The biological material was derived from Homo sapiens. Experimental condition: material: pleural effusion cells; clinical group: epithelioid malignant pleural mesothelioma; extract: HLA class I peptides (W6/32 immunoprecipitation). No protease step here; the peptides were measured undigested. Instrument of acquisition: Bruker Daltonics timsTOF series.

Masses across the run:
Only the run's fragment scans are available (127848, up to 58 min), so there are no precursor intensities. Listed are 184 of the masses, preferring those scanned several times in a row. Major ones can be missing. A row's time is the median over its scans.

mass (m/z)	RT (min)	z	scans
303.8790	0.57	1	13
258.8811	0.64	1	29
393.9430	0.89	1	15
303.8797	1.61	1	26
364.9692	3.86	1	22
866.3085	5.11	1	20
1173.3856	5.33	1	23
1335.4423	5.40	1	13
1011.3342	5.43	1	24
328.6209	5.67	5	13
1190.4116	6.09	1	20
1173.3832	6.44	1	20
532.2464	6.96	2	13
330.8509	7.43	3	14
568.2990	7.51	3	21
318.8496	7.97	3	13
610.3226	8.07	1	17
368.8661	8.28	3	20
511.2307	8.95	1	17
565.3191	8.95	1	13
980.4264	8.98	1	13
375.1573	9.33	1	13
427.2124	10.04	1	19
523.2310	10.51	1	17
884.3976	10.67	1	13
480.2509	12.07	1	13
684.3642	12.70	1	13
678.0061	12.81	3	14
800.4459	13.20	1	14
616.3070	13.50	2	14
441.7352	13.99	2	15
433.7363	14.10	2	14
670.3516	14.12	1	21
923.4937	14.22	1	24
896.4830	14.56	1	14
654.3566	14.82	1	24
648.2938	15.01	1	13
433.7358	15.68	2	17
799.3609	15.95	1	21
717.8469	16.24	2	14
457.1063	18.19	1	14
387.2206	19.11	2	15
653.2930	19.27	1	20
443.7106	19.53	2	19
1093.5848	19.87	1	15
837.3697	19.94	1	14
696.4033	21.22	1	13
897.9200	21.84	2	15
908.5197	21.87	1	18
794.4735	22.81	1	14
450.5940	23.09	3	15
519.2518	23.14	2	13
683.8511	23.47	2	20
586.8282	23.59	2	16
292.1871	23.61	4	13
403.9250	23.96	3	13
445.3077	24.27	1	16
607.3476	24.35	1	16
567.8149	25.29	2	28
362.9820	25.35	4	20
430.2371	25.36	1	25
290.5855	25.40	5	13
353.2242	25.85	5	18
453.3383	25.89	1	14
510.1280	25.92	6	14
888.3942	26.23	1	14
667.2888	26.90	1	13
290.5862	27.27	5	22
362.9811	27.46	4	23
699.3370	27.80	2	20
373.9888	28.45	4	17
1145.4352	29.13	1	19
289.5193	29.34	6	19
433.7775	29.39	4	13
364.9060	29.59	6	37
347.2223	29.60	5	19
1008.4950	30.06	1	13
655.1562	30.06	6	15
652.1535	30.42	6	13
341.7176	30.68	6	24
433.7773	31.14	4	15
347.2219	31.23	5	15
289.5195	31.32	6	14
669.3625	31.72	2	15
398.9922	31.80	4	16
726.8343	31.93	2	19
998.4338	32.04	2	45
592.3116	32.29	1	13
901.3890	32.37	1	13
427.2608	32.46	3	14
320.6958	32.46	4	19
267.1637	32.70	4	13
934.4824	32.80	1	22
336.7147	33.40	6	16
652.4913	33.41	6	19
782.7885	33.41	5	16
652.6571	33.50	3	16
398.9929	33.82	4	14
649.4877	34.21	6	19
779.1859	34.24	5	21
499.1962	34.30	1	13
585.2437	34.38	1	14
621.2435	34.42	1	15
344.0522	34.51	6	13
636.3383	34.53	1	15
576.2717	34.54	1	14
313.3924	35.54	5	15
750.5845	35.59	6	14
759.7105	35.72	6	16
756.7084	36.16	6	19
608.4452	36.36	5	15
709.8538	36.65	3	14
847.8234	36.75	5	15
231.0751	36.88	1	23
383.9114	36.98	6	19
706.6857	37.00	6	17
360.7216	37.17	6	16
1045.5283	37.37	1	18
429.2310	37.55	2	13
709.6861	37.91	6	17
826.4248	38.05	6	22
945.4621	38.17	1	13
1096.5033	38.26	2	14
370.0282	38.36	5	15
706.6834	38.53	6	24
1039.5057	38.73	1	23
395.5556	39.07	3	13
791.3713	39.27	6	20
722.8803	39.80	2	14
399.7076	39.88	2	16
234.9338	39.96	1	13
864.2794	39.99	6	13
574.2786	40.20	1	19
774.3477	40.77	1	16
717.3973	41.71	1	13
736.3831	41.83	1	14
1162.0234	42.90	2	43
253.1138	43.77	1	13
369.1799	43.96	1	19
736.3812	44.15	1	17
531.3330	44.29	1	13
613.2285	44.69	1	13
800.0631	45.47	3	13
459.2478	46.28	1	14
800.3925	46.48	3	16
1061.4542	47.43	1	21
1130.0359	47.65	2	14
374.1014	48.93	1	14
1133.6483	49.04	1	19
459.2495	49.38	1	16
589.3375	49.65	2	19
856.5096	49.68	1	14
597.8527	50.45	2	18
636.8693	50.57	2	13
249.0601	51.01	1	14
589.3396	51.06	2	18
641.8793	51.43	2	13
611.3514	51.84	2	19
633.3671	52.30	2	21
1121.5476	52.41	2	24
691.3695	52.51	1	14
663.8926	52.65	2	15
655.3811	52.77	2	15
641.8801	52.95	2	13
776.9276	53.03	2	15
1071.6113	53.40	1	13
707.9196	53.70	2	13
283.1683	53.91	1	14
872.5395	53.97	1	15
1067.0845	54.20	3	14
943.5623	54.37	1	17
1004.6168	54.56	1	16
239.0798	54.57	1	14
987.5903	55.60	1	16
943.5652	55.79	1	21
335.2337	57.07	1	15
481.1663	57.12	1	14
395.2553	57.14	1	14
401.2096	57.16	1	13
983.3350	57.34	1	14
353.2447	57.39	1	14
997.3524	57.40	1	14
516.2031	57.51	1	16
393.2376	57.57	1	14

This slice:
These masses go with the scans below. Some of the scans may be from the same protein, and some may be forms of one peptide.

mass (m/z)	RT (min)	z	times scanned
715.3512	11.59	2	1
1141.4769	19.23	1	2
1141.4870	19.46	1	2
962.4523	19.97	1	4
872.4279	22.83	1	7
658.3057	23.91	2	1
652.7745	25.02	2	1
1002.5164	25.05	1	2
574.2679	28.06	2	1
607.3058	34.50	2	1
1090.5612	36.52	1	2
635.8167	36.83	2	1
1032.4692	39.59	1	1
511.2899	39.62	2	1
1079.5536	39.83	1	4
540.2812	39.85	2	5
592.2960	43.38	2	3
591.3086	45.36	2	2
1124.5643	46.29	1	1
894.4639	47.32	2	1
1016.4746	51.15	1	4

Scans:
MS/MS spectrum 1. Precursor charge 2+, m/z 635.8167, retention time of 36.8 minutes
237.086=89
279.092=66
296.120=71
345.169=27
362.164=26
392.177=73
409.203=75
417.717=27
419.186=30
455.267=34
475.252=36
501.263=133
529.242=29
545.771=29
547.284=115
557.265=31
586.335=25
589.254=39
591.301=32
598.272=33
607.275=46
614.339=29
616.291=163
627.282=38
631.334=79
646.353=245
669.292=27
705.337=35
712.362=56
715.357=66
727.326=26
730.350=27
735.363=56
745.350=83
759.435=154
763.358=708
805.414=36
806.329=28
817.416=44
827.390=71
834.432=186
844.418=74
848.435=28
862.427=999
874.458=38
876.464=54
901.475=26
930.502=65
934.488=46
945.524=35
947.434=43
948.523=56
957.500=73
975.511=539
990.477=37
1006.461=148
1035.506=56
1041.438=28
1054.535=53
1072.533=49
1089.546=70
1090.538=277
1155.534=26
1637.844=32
Rank 1: SEKGVDFVLNY - 0.99
Protein: Polyunsaturated fatty acid 5-lipoxygenase (ALOX5, P09917)
Annotated peaks: y2-17 = 279.09, y2 = 296.12, b3 = 345.17, int VDF = 362.16, y3-17 = 392.18, y3 = 409.20, int GVDF = 419.19, int DFVL = 475.25, b5 = 501.26, b6-18 = 598.27, b6 = 616.29, p-17^2+ = 627.28, a7 = 735.36, b7-18 = 745.35, b7 = 763.36, a8 = 834.43, b8-18 = 844.42, b8 = 862.43, b9-18 = 957.50, b9 = 975.51, y9 = 1054.54, b10-17 = 1072.53, b10 = 1089.55

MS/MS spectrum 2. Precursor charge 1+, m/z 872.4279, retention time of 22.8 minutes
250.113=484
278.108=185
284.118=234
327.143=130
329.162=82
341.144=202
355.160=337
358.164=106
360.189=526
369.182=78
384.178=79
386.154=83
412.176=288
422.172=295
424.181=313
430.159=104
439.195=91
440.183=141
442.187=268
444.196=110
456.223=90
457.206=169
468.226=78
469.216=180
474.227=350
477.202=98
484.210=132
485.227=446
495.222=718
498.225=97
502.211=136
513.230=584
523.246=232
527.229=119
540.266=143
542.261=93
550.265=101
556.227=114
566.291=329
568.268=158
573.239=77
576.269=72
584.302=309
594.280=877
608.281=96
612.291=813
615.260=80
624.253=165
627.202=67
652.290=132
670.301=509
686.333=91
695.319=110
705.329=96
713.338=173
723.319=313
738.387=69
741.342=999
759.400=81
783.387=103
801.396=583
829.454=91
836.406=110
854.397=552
Rank 1: APADGTVEL - 0.99
Protein: Thymidine phosphorylase (TYMP, P19971)
Annotated peaks: int PAD = 284.12, int PADG = 341.14, b4 = 355.16, b5 = 412.18, int PADGT = 442.19, a6 = 485.23, b6-18 = 495.22, b6 = 513.23, a7 = 584.30, b7-18 = 594.28, b7 = 612.29, y7-18 = 686.33, a8 = 713.34, b8-18 = 723.32, b8 = 741.34, y8-18 = 783.39, y8 = 801.40

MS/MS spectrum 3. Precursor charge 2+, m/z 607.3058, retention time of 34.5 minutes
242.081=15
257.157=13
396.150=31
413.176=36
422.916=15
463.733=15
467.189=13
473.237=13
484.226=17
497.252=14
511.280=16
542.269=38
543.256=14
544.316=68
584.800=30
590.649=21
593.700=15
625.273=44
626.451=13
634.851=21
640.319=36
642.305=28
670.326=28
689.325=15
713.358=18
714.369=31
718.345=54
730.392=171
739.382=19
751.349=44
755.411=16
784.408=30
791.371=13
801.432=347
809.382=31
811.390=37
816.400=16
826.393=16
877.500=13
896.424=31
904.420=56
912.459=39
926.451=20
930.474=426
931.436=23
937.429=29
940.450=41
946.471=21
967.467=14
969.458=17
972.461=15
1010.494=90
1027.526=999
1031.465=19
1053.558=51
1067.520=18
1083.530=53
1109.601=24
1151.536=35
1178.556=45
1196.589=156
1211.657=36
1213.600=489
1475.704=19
Rank 1: WPEAWRQQL - 0.99
Protein: Thymidine phosphorylase (TYMP, P19971)
Annotated peaks: b3 = 413.18, int EAWR = 543.26, y4 = 544.32, int PEAWR = 640.32, y5 = 730.39, y6-17 = 784.41, y6 = 801.43, b6 = 826.39, y7-18 = 912.46, y7 = 930.47, b7-17 = 937.43, y8-17 = 1010.49, y8 = 1027.53, p = 1213.60

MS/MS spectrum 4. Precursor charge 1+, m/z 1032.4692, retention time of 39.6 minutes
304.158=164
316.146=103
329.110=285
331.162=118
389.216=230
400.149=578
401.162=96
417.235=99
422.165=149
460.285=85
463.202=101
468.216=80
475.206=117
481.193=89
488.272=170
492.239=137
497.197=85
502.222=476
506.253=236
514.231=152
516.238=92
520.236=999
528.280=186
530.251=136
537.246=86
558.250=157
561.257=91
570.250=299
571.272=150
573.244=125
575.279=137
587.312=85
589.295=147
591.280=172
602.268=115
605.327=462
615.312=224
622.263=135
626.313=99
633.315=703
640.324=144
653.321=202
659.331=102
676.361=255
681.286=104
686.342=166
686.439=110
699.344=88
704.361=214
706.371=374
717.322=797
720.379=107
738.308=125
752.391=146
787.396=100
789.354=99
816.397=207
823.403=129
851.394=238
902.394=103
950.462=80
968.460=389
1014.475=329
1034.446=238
Rank 1: SEVFGIAM[+15.9949]Y - 0.99
Protein: Polyunsaturated fatty acid 5-lipoxygenase (ALOX5, P09917)
Annotated peaks: int VFG = 304.16, b3 = 316.15, y2 = 329.11, int FGIA = 389.22, y3 = 400.15, b4 = 463.20, a5 = 492.24, b5-18 = 502.22, y5-64 = 506.25, b5 = 520.24, y5 = 570.25, a6 = 605.33, b6-18 = 615.31, b6 = 633.32, y6-64 = 653.32, a7 = 676.36, b7-18 = 686.34, b7 = 704.36, y6 = 717.32, y7-64 = 752.39, b8-64 = 787.40, y7 = 816.40, a8 = 823.40, b8 = 851.39, p-64 = 968.46, p-18 = 1014.48

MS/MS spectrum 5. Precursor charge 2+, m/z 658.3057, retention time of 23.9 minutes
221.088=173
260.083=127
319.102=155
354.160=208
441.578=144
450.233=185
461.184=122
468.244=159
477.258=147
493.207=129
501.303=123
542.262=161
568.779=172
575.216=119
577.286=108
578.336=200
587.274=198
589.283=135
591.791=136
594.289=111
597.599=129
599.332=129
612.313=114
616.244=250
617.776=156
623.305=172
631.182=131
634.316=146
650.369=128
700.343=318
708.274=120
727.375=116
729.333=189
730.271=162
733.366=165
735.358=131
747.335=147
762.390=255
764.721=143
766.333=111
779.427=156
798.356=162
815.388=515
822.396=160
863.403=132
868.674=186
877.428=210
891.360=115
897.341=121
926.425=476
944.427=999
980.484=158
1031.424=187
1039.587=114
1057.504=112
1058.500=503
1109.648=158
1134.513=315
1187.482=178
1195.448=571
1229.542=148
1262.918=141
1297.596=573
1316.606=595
Rank 1: EEIEDLKYNY - 0.99
Protein: Centrosomal protein of 290 kDa (CEP290, O15078)
Annotated peaks: b3-18 = 354.16, y4 = 587.27, b5 = 616.24, y5 = 700.34, b6 = 729.33, y6-17 = 798.36, y6 = 815.39, y7-18 = 926.43, y7 = 944.43, y8 = 1057.50, b9 = 1134.51

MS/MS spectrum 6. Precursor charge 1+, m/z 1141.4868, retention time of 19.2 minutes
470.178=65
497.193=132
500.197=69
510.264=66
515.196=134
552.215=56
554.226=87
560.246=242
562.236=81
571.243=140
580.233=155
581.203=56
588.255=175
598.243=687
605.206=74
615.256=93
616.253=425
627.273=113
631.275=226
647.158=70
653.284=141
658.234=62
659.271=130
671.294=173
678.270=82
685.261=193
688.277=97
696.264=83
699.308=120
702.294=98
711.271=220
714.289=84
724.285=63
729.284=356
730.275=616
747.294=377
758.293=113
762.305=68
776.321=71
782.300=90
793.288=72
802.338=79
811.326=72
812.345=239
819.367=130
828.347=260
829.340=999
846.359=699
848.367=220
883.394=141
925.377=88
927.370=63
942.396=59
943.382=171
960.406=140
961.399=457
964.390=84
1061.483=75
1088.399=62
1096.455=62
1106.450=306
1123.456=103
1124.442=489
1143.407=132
Rank 1: EEAANTMVNY - 0.90
Protein: Polypyrimidine tract-binding protein 1 (PTBP1, P26599)
Annotated peaks: b5-18 = 497.19, b5 = 515.20, a6 = 588.26, b6-18 = 598.24, b6 = 616.25, y5 = 627.27, y6-17 = 724.29, b7-18 = 729.28, b7-17 = 730.28, b7 = 747.29, y7 = 812.35, b8-18 = 828.35, b8-17 = 829.34, b8 = 846.36, y8 = 883.39, b9-18 = 942.40, b9-17 = 943.38, b9 = 960.41, p-18 = 1123.46, p-17 = 1124.44

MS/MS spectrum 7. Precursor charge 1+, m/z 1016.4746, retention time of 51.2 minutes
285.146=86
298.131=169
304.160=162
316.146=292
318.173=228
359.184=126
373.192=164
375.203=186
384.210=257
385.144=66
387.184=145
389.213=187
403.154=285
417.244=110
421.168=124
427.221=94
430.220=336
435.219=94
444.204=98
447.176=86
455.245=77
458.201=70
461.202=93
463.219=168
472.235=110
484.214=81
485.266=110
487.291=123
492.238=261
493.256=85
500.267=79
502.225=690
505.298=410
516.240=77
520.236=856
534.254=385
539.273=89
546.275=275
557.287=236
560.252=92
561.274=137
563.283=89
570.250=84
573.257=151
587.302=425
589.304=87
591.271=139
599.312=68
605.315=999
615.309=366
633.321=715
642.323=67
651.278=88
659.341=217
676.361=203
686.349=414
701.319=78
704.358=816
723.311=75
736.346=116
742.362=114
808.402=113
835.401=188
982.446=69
Against scan 4, the neutral mass is about 15.99 Da lighter. Shared peaks include scan 4's b3, b5, b6 and b7. Shifted by that mass: scan 4's b8 to 835.40, y6 to 701.32.
Rank 1: SEVFGIAMY - 0.99
Protein: Polyunsaturated fatty acid 5-lipoxygenase (ALOX5, P09917)
Annotated peaks: int VFG = 304.16, b3 = 316.15, int GIAM = 373.19, int FGIA = 389.21, int VFGI = 417.24, a4 = 435.22, b4 = 463.22, a5 = 492.24, b5-18 = 502.23, b5 = 520.24, b6-18 = 615.31, b6 = 633.32, a7 = 676.36, b7-18 = 686.35, y6 = 701.32, b7 = 704.36, b8 = 835.40

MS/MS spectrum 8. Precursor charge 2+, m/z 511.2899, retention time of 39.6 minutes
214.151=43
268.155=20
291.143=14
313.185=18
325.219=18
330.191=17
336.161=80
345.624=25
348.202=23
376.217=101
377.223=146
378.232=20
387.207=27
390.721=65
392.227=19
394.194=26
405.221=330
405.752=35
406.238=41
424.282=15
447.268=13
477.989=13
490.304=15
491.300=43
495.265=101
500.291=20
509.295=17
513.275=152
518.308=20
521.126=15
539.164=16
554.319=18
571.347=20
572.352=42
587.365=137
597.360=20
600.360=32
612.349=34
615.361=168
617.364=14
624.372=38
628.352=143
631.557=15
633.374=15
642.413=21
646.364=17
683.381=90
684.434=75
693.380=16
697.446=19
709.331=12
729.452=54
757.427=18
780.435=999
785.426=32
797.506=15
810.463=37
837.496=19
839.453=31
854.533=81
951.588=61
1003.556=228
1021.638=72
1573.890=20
Rank 1: QLPAVHPIF - 0.99
Protein: Polyunsaturated fatty acid 5-lipoxygenase (ALOX5, P09917)
Annotated peaks: a2 = 214.15, int HPI = 348.20, y3 = 376.22, y7^2+ = 390.72, b4-18 = 392.23, int PAVH = 405.22, y8^2+ = 447.27, b5-18 = 491.30, y4-18 = 495.27, b5 = 509.30, y4 = 513.28, y5 = 612.35, int PAVHPI = 615.36, b6-18 = 628.35, b6 = 646.36, y6 = 683.38, y7 = 780.44, b8-17 = 839.45

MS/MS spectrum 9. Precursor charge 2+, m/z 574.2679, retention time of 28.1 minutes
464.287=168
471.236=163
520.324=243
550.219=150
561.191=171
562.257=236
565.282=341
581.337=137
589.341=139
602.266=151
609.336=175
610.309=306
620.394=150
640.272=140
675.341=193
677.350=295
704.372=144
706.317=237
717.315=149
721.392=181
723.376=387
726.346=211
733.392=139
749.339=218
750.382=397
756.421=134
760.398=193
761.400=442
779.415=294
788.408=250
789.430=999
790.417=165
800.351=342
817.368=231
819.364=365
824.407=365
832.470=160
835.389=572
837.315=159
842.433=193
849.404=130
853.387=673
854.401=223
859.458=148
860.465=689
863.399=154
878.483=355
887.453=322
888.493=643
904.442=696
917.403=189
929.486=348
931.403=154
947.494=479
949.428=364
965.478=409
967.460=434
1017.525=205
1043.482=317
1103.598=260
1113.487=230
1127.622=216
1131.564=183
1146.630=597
Rank 1: NENGYKFLY - 0.99
Protein: Phosphatidate phosphatase LPIN2 (LPIN2, Q92539)
Annotated peaks: b5-17 = 561.19, b6 = 706.32, y5 = 733.39, y6 = 790.42, b7 = 853.39, b7 M+1 = 854.40

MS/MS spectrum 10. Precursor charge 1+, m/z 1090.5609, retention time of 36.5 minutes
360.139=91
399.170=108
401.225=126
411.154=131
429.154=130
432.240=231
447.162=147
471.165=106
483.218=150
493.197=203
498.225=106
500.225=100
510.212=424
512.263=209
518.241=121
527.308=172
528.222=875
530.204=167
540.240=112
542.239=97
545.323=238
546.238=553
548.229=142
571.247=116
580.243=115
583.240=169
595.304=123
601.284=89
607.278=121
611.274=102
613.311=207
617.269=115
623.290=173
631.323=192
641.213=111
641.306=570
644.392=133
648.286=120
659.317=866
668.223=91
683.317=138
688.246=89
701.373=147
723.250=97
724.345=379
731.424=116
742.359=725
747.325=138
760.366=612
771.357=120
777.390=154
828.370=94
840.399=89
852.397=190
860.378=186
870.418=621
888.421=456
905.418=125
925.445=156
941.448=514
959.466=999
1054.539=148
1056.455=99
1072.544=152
Rank 1: EETSVLTQAL - 0.99
Protein: Thymidine phosphorylase (TYMP, P19971)
Annotated peaks: b3 = 360.14, y4 = 432.24, b4 = 447.16, a5 = 518.24, y5-18 = 527.31, b5-18 = 528.22, y5 = 545.32, b5 = 546.24, a6 = 631.32, b6-18 = 641.31, y6 = 644.39, b6 = 659.32, y7 = 731.42, b7-18 = 742.36, b7 = 760.37, b8-18 = 870.42, b8 = 888.42, b9-18 = 941.45, b9 = 959.47, p-18 = 1072.54

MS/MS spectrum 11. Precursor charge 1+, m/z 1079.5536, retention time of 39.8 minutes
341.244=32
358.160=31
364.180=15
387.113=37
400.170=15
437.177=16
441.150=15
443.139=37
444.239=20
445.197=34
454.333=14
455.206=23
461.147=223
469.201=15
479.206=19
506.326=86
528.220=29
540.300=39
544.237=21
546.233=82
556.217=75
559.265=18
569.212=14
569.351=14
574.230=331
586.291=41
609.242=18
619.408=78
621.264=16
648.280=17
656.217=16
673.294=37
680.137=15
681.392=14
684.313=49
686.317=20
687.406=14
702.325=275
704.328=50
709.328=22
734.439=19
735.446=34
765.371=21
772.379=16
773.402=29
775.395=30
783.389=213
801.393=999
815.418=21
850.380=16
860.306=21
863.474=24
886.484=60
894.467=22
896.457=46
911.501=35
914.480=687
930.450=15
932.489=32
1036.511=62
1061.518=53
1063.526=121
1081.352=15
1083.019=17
Rank 1: SEEDLKVLF - 0.99
Protein: Polypyrimidine tract-binding protein 1 (PTBP1, P26599)
Annotated peaks: int EDL = 358.16, b4-18 = 443.14, int LKVL = 454.33, b4 = 461.15, y4 = 506.33, a5 = 546.23, b5-18 = 556.22, b5 = 574.23, y5 = 619.41, b6-18 = 684.31, b6 = 702.33, y6 = 734.44, a7 = 773.40, b7-18 = 783.39, b7 = 801.39, y7 = 863.47, a8 = 886.48, b8-18 = 896.46, b8 = 914.48

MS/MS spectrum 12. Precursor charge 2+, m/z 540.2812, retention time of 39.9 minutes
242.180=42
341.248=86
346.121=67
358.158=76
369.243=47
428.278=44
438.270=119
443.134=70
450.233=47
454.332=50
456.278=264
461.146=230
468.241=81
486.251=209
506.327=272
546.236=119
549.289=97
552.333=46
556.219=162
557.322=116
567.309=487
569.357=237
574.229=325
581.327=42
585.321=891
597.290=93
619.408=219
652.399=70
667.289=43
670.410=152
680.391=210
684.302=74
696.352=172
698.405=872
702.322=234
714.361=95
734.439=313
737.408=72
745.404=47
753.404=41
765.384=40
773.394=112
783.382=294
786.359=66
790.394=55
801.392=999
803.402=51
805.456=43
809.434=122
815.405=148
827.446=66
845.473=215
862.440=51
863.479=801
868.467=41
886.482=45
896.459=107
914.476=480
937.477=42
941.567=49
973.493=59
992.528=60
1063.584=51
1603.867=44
Same neutral mass as scan 11, at another charge and at about the same time. Shared peaks include scan 11's b5, b6, b7, b8, y4, y5, y6 and y7.
Rank 1: SEEDLKVLF - 0.99
Protein: Polypyrimidine tract-binding protein 1 (PTBP1, P26599)
Annotated peaks: int LK = 242.18, int LKV = 341.25, b3 = 346.12, int EDL = 358.16, b4-18 = 443.13, int LKVL = 454.33, int DLKV = 456.28, b4 = 461.15, int EDLK = 486.25, y4 = 506.33, a5 = 546.24, b5-18 = 556.22, b5 = 574.23, y5 = 619.41, b6 = 702.32, y6 = 734.44, a7 = 773.39, b7-18 = 783.38, b7 = 801.39, y7-18 = 845.47, y7 = 863.48, a8 = 886.48, b8-18 = 896.46, b8 = 914.48, y8 = 992.53

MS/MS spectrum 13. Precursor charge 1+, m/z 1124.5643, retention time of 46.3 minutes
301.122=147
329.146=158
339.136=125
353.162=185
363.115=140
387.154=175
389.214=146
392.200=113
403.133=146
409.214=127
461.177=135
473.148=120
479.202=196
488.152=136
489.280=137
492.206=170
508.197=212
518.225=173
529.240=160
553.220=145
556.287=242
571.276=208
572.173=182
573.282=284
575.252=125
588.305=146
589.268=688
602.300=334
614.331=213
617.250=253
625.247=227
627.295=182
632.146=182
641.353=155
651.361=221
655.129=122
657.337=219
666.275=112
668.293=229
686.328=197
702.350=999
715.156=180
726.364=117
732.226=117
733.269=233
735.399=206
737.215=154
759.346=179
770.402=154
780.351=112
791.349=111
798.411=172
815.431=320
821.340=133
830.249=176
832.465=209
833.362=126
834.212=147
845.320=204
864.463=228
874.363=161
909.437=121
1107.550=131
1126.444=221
Rank 1: NQFQALLQY - 0.99
Protein: Polypyrimidine tract-binding protein 1 (PTBP1, P26599) (or a close relative)
Annotated peaks: b4 = 518.23, b5 = 589.27, b6 = 702.35, y6 = 735.40, b7-17 = 798.41, b7 = 815.43, p-17 = 1107.55

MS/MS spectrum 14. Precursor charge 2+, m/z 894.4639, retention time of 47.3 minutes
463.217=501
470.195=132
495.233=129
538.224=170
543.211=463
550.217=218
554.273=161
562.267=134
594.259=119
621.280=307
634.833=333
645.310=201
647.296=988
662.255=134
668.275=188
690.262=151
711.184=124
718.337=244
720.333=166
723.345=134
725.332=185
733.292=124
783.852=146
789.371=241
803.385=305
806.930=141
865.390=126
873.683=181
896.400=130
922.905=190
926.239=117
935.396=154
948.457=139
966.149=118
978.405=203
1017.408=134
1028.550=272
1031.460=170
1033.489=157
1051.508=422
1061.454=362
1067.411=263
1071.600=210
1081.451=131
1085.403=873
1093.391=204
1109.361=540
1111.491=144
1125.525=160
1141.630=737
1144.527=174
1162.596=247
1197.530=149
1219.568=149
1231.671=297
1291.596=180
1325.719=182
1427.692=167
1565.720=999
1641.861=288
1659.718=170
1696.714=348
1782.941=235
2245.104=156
Rank 1: LVLSDRAPFAAPSPFAE - 0.90
Protein: Thymidine phosphorylase (TYMP, P19971)
Annotated peaks: y4 = 463.22, y6 = 647.30, y7 = 718.34, y14-17^2+ = 723.35, y8 = 789.37, y10 = 1033.49, b11 = 1141.63, b13 = 1325.72

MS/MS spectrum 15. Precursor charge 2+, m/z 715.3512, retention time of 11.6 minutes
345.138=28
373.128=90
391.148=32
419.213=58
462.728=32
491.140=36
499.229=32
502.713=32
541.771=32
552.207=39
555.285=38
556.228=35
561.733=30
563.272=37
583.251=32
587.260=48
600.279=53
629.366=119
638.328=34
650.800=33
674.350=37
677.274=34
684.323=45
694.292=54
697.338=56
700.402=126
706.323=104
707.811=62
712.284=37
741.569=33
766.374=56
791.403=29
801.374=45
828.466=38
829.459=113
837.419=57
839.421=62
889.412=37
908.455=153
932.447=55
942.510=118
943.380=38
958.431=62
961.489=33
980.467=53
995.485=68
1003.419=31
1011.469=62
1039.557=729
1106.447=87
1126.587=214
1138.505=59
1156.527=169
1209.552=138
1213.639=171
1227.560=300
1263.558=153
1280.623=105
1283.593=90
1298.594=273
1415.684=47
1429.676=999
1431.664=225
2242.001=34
Rank 1: TDSSPNQARAQAAL - 0.99
Protein: Polypyrimidine tract-binding protein 1 (PTBP1, P26599)
Annotated peaks: b4-18 = 373.13, b4 = 391.15, y11-17^2+ = 555.29, y6 = 629.37, int PNQARA = 638.33, y7 = 700.40, b7-18 = 712.28, y8 = 828.47, y9 = 942.51, y10 = 1039.56, y11 = 1126.59, b11-18 = 1138.51, b11 = 1156.53, b12-18 = 1209.55, y12 = 1213.64, b12 = 1227.56, b13 = 1298.59, p = 1429.68

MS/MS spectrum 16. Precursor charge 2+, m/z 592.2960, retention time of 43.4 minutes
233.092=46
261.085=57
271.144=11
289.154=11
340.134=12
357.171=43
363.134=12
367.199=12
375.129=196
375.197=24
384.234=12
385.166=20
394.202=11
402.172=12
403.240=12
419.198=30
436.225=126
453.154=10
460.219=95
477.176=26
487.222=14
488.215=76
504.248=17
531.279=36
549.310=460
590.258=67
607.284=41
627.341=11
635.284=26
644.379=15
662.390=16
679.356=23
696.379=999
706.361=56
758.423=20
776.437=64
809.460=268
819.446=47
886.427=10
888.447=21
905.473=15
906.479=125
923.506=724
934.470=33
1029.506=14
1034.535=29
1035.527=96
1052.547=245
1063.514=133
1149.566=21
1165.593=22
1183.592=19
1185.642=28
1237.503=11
Rank 1: MENLFINRF - 0.99
Protein: Polyunsaturated fatty acid 5-lipoxygenase (ALOX5, P09917)
Annotated peaks: a2 = 233.09, b2 = 261.09, int ENL = 357.17, b3 = 375.13, int NLF = 375.20, int INR = 384.23, y3-17 = 419.20, y3 = 436.23, a4 = 460.22, b4 = 488.22, int ENLF = 504.25, y4 = 549.31, a5 = 607.28, b5 = 635.28, y5-17 = 679.36, y5 = 696.38, y6 = 809.46, y7-17 = 906.48, y7 = 923.51, y8-18 = 1034.54, y8-17 = 1035.53, y8 = 1052.55, p = 1183.59

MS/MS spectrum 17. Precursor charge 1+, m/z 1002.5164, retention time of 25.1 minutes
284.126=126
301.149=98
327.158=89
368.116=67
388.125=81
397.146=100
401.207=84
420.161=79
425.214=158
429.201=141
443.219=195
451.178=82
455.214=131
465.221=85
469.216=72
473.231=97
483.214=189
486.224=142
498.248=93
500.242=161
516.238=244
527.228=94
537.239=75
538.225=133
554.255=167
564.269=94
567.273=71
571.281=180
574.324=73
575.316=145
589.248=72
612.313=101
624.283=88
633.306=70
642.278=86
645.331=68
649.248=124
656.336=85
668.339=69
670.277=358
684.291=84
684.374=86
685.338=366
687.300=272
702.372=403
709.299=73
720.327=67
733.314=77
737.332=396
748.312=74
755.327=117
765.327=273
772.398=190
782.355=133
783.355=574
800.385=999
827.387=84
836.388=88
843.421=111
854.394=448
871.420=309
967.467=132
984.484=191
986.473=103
Rank 1: NSVQSGNLAL - 0.95
Protein: Polypyrimidine tract-binding protein 1 (PTBP1, P26599)
Annotated peaks: b3 = 301.15, b5 = 516.24, b7-17 = 670.28, b7 = 687.30, y7 = 702.37, a8 = 772.40, b8-17 = 783.36, b8 = 800.39, a9 = 843.42, b9-17 = 854.39, b9 = 871.42

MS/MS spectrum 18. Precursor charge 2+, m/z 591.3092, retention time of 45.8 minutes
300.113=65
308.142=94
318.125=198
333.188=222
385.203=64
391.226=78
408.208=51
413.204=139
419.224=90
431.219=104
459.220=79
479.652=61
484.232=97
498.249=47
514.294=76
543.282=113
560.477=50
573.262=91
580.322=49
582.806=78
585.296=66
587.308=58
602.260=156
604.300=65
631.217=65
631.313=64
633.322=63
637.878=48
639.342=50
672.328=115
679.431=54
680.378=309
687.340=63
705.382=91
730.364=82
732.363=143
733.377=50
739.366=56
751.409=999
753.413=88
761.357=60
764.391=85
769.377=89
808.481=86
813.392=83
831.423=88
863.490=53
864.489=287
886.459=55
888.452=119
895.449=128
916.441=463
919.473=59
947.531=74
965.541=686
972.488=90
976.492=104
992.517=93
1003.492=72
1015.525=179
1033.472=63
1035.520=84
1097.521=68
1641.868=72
Rank 1: SETLATFVKW - 0.99
Protein: Inactive rhomboid protein 2 (RHBDF2, Q6PJF5)
Annotated peaks: b3-18 = 300.11, b3 = 318.13, y2 = 333.19, b4-18 = 413.20, int ATFV = 419.22, b4 = 431.22, b5-18 = 484.23, p-17^2+ = 582.81, b6-18 = 585.30, y5 = 680.38, b7-18 = 732.36, y6-18 = 733.38, y6 = 751.41, b8-18 = 831.42, y7 = 864.49, y8-18 = 947.53, y8 = 965.54
Probably mixed in: VWKEEPFVF (2+, m/z 590.80): b4 = 543.28, b5 = 672.33, b6 = 769.38, y7 = 895.45, b7 = 916.44, b8 = 1015.53

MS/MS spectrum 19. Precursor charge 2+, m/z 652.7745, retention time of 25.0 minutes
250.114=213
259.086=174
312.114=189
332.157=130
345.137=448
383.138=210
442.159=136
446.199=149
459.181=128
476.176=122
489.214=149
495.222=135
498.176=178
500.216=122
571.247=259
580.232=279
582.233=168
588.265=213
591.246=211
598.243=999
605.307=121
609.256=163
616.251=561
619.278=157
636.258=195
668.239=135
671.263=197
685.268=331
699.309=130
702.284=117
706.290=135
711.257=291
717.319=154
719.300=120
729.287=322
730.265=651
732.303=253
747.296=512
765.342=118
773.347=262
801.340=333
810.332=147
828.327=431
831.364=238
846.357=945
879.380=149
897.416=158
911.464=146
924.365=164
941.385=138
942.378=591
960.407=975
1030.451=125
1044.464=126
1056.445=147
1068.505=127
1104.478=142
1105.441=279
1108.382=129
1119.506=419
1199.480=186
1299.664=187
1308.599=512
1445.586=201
Compared with scan 6, this peptide measures about 163.05 Da heavier. Recurring here: that scan's b6, b7, b8 and b9.
Rank 1: EEAANTMVNYY - 0.99
Protein: Polypyrimidine tract-binding protein 1 (PTBP1, P26599)
Annotated peaks: b2 = 259.09, b3-18 = 312.11, int TMV = 332.16, y2 = 345.14, b4-18 = 383.14, y3-17 = 442.16, int NTMV = 446.20, y3 = 459.18, b5-17 = 498.18, a6 = 588.27, b6-18 = 598.24, b6 = 616.25, a7 = 719.30, b7-18 = 729.29, b7-17 = 730.27, b7 = 747.30, y6-17 = 773.35, b8-18 = 828.33, b8 = 846.36, b9-18 = 942.38, b9 = 960.41, b10-18 = 1105.44

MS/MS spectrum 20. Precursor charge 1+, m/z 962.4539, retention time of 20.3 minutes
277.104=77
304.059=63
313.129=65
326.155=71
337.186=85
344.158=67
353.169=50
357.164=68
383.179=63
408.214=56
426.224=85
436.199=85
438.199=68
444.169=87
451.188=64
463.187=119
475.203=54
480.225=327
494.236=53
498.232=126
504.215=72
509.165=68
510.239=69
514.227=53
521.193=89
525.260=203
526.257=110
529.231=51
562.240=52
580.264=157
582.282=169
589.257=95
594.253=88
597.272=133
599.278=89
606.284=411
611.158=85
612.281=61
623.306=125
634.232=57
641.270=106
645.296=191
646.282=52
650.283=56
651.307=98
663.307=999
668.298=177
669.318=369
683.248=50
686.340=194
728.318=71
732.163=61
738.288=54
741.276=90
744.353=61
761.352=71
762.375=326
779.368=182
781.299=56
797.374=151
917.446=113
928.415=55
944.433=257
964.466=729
Rank 1: AEVGPAGSQF - 0.99
Protein: Inactive rhomboid protein 2 (RHBDF2, Q6PJF5) (or a close relative)
Annotated peaks: int AGSQ = 344.16, y4 = 438.20, b6 = 525.26, b6 M+1 = 526.26, b7 = 582.28, y6-17 = 589.26, y6 = 606.28, y7-18 = 645.30, y7-17 = 646.28, b8-18 = 651.31, y7 = 663.31, b8 = 669.32, y8-18 = 744.35, y8 = 762.38, b9-18 = 779.37, b9 = 797.37, p-18 = 944.43

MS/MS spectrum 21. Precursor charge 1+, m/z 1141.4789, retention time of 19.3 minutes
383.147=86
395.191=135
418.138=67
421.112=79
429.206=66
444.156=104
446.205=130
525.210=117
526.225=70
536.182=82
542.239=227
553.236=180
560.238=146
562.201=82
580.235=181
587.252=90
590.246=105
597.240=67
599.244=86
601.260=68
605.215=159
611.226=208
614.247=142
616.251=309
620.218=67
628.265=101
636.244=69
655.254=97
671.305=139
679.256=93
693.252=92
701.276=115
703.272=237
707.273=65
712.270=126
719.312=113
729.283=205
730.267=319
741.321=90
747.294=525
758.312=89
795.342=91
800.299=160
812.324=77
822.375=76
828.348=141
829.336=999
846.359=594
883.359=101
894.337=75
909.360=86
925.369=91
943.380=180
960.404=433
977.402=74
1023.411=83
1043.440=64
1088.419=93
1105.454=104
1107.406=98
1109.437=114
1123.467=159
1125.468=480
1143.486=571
Same precursor as scan 6 and at about the same time. Recurring here: scan 6's b6, b7, b8 and b9.
Rank 1: EEAANTMVNY - 0.99
Protein: Polypyrimidine tract-binding protein 1 (PTBP1, P26599)
Annotated peaks: y3 = 395.19, int NTMV = 446.21, y4 = 526.23, b6 = 616.25, b7-18 = 729.28, b7-17 = 730.27, y6 = 741.32, b7 = 747.29, b8-18 = 828.35, b8-17 = 829.34, b8 = 846.36, b9-17 = 943.38, b9 = 960.40, p-18 = 1123.47

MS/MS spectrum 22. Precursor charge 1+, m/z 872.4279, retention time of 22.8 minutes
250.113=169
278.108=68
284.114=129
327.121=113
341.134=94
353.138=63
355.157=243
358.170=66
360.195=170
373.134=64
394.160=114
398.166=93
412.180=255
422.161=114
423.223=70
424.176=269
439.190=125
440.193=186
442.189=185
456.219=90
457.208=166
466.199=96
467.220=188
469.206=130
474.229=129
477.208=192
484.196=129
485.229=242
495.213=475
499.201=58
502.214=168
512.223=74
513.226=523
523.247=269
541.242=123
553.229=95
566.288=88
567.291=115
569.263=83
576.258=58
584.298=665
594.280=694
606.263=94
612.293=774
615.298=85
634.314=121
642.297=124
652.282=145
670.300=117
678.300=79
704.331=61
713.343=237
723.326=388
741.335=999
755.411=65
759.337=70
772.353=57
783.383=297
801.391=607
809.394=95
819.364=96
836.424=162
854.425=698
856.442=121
The same precursor as scan 2 and at about the same time. Recurring here: that scan's b4, b5, b6, b7, b8 and y8.
Rank 1: APADGTVEL - 0.99
Protein: Thymidine phosphorylase (TYMP, P19971)
Annotated peaks: b4 = 355.16, b5 = 412.18, int PADGT = 442.19, a6 = 485.23, b6-18 = 495.21, b6 = 513.23, a7 = 584.30, b7-18 = 594.28, b7 = 612.29, y6-18 = 615.30, a8 = 713.34, b8-18 = 723.33, b8 = 741.34, y8-18 = 783.38, y8 = 801.39, p-18 = 854.43

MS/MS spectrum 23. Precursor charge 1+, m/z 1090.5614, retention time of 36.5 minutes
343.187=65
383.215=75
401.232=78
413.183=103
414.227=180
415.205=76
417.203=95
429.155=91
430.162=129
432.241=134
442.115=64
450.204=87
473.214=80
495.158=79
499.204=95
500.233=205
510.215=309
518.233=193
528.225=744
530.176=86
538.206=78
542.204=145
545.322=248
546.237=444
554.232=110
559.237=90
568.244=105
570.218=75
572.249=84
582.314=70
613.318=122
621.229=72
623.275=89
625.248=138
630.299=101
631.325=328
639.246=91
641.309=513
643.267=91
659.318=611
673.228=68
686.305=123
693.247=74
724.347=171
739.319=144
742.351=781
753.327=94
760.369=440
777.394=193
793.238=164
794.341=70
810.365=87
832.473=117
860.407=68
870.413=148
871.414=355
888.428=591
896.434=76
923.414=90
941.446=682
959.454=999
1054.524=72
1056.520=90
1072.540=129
The same precursor as scan 10 and at about the same time. The peaks in common include that scan's b5, b6, b7, b8, b9, y4 and y5.
Rank 1: EETSVLTQAL - 0.99
Protein: Thymidine phosphorylase (TYMP, P19971)
Annotated peaks: int TSVL = 401.23, y4-18 = 414.23, y4 = 432.24, b5-18 = 528.23, y5 = 545.32, b5 = 546.24, a6 = 631.33, b6-18 = 641.31, b6 = 659.32, b7-18 = 742.35, b7 = 760.37, y8 = 832.47, b8-18 = 870.41, b8-17 = 871.41, b8 = 888.43, b9-18 = 941.45, b9 = 959.45, p-18 = 1072.54

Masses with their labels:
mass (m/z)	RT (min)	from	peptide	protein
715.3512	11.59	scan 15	TDSSPNQARAQAAL	PTBP1
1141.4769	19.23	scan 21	EEAANTMVNY	PTBP1
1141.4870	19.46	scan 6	EEAANTMVNY	PTBP1
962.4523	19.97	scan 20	AEVGPAGSQF	RHBDF2 (or a close relative)
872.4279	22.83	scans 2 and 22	APADGTVEL	TYMP
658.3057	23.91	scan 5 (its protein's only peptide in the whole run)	EEIEDLKYNY	CEP290 (rests on one peptide)
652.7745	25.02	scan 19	EEAANTMVNYY	PTBP1
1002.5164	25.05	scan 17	NSVQSGNLAL	PTBP1
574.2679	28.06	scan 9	NENGYKFLY	LPIN2
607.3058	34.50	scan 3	WPEAWRQQL	TYMP
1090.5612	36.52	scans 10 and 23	EETSVLTQAL	TYMP
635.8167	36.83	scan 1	SEKGVDFVLNY	ALOX5
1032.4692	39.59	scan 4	SEVFGIAM[+15.9949]Y	ALOX5
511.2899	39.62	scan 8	QLPAVHPIF	ALOX5
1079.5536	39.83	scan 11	SEEDLKVLF	PTBP1
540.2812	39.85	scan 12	SEEDLKVLF	PTBP1
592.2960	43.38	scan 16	MENLFINRF	ALOX5
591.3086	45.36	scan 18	SETLATFVKW	RHBDF2
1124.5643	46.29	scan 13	NQFQALLQY	PTBP1 (or a close relative)
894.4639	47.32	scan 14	LVLSDRAPFAAPSPFAE	TYMP
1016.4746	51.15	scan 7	SEVFGIAMY	ALOX5

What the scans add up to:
- Scans 1, 4, 7, 8 and 16: 4 peptides of Polyunsaturated fatty acid 5-lipoxygenase (ALOX5, P09917). These scans cover residues 172-182, 186-194, 376-384 and 386-394 of its 674 residues.
- Scans 2, 3, 10, 14, 22 and 23: 4 peptides of Thymidine phosphorylase (TYMP, P19971). These scans cover residues 86-95, 104-112, 383-391 and 459-475 of its 482 residues.
- Scans 6, 11, 12, 13, 15, 17, 19 and 21: 6 peptides of Polypyrimidine tract-binding protein 1 (PTBP1, P26599). These scans cover residues 104-114, 138-151, 155-164, 220-228 and 492-500 of its 557 residues. 1 of the peptides could also come from a close relative.
- Scans 18 and 20: 2 peptides of Inactive rhomboid protein 2 (RHBDF2, Q6PJF5). These scans cover residues 517-526 and 716-725 of its 856 residues. 1 of the peptides could also come from a close relative.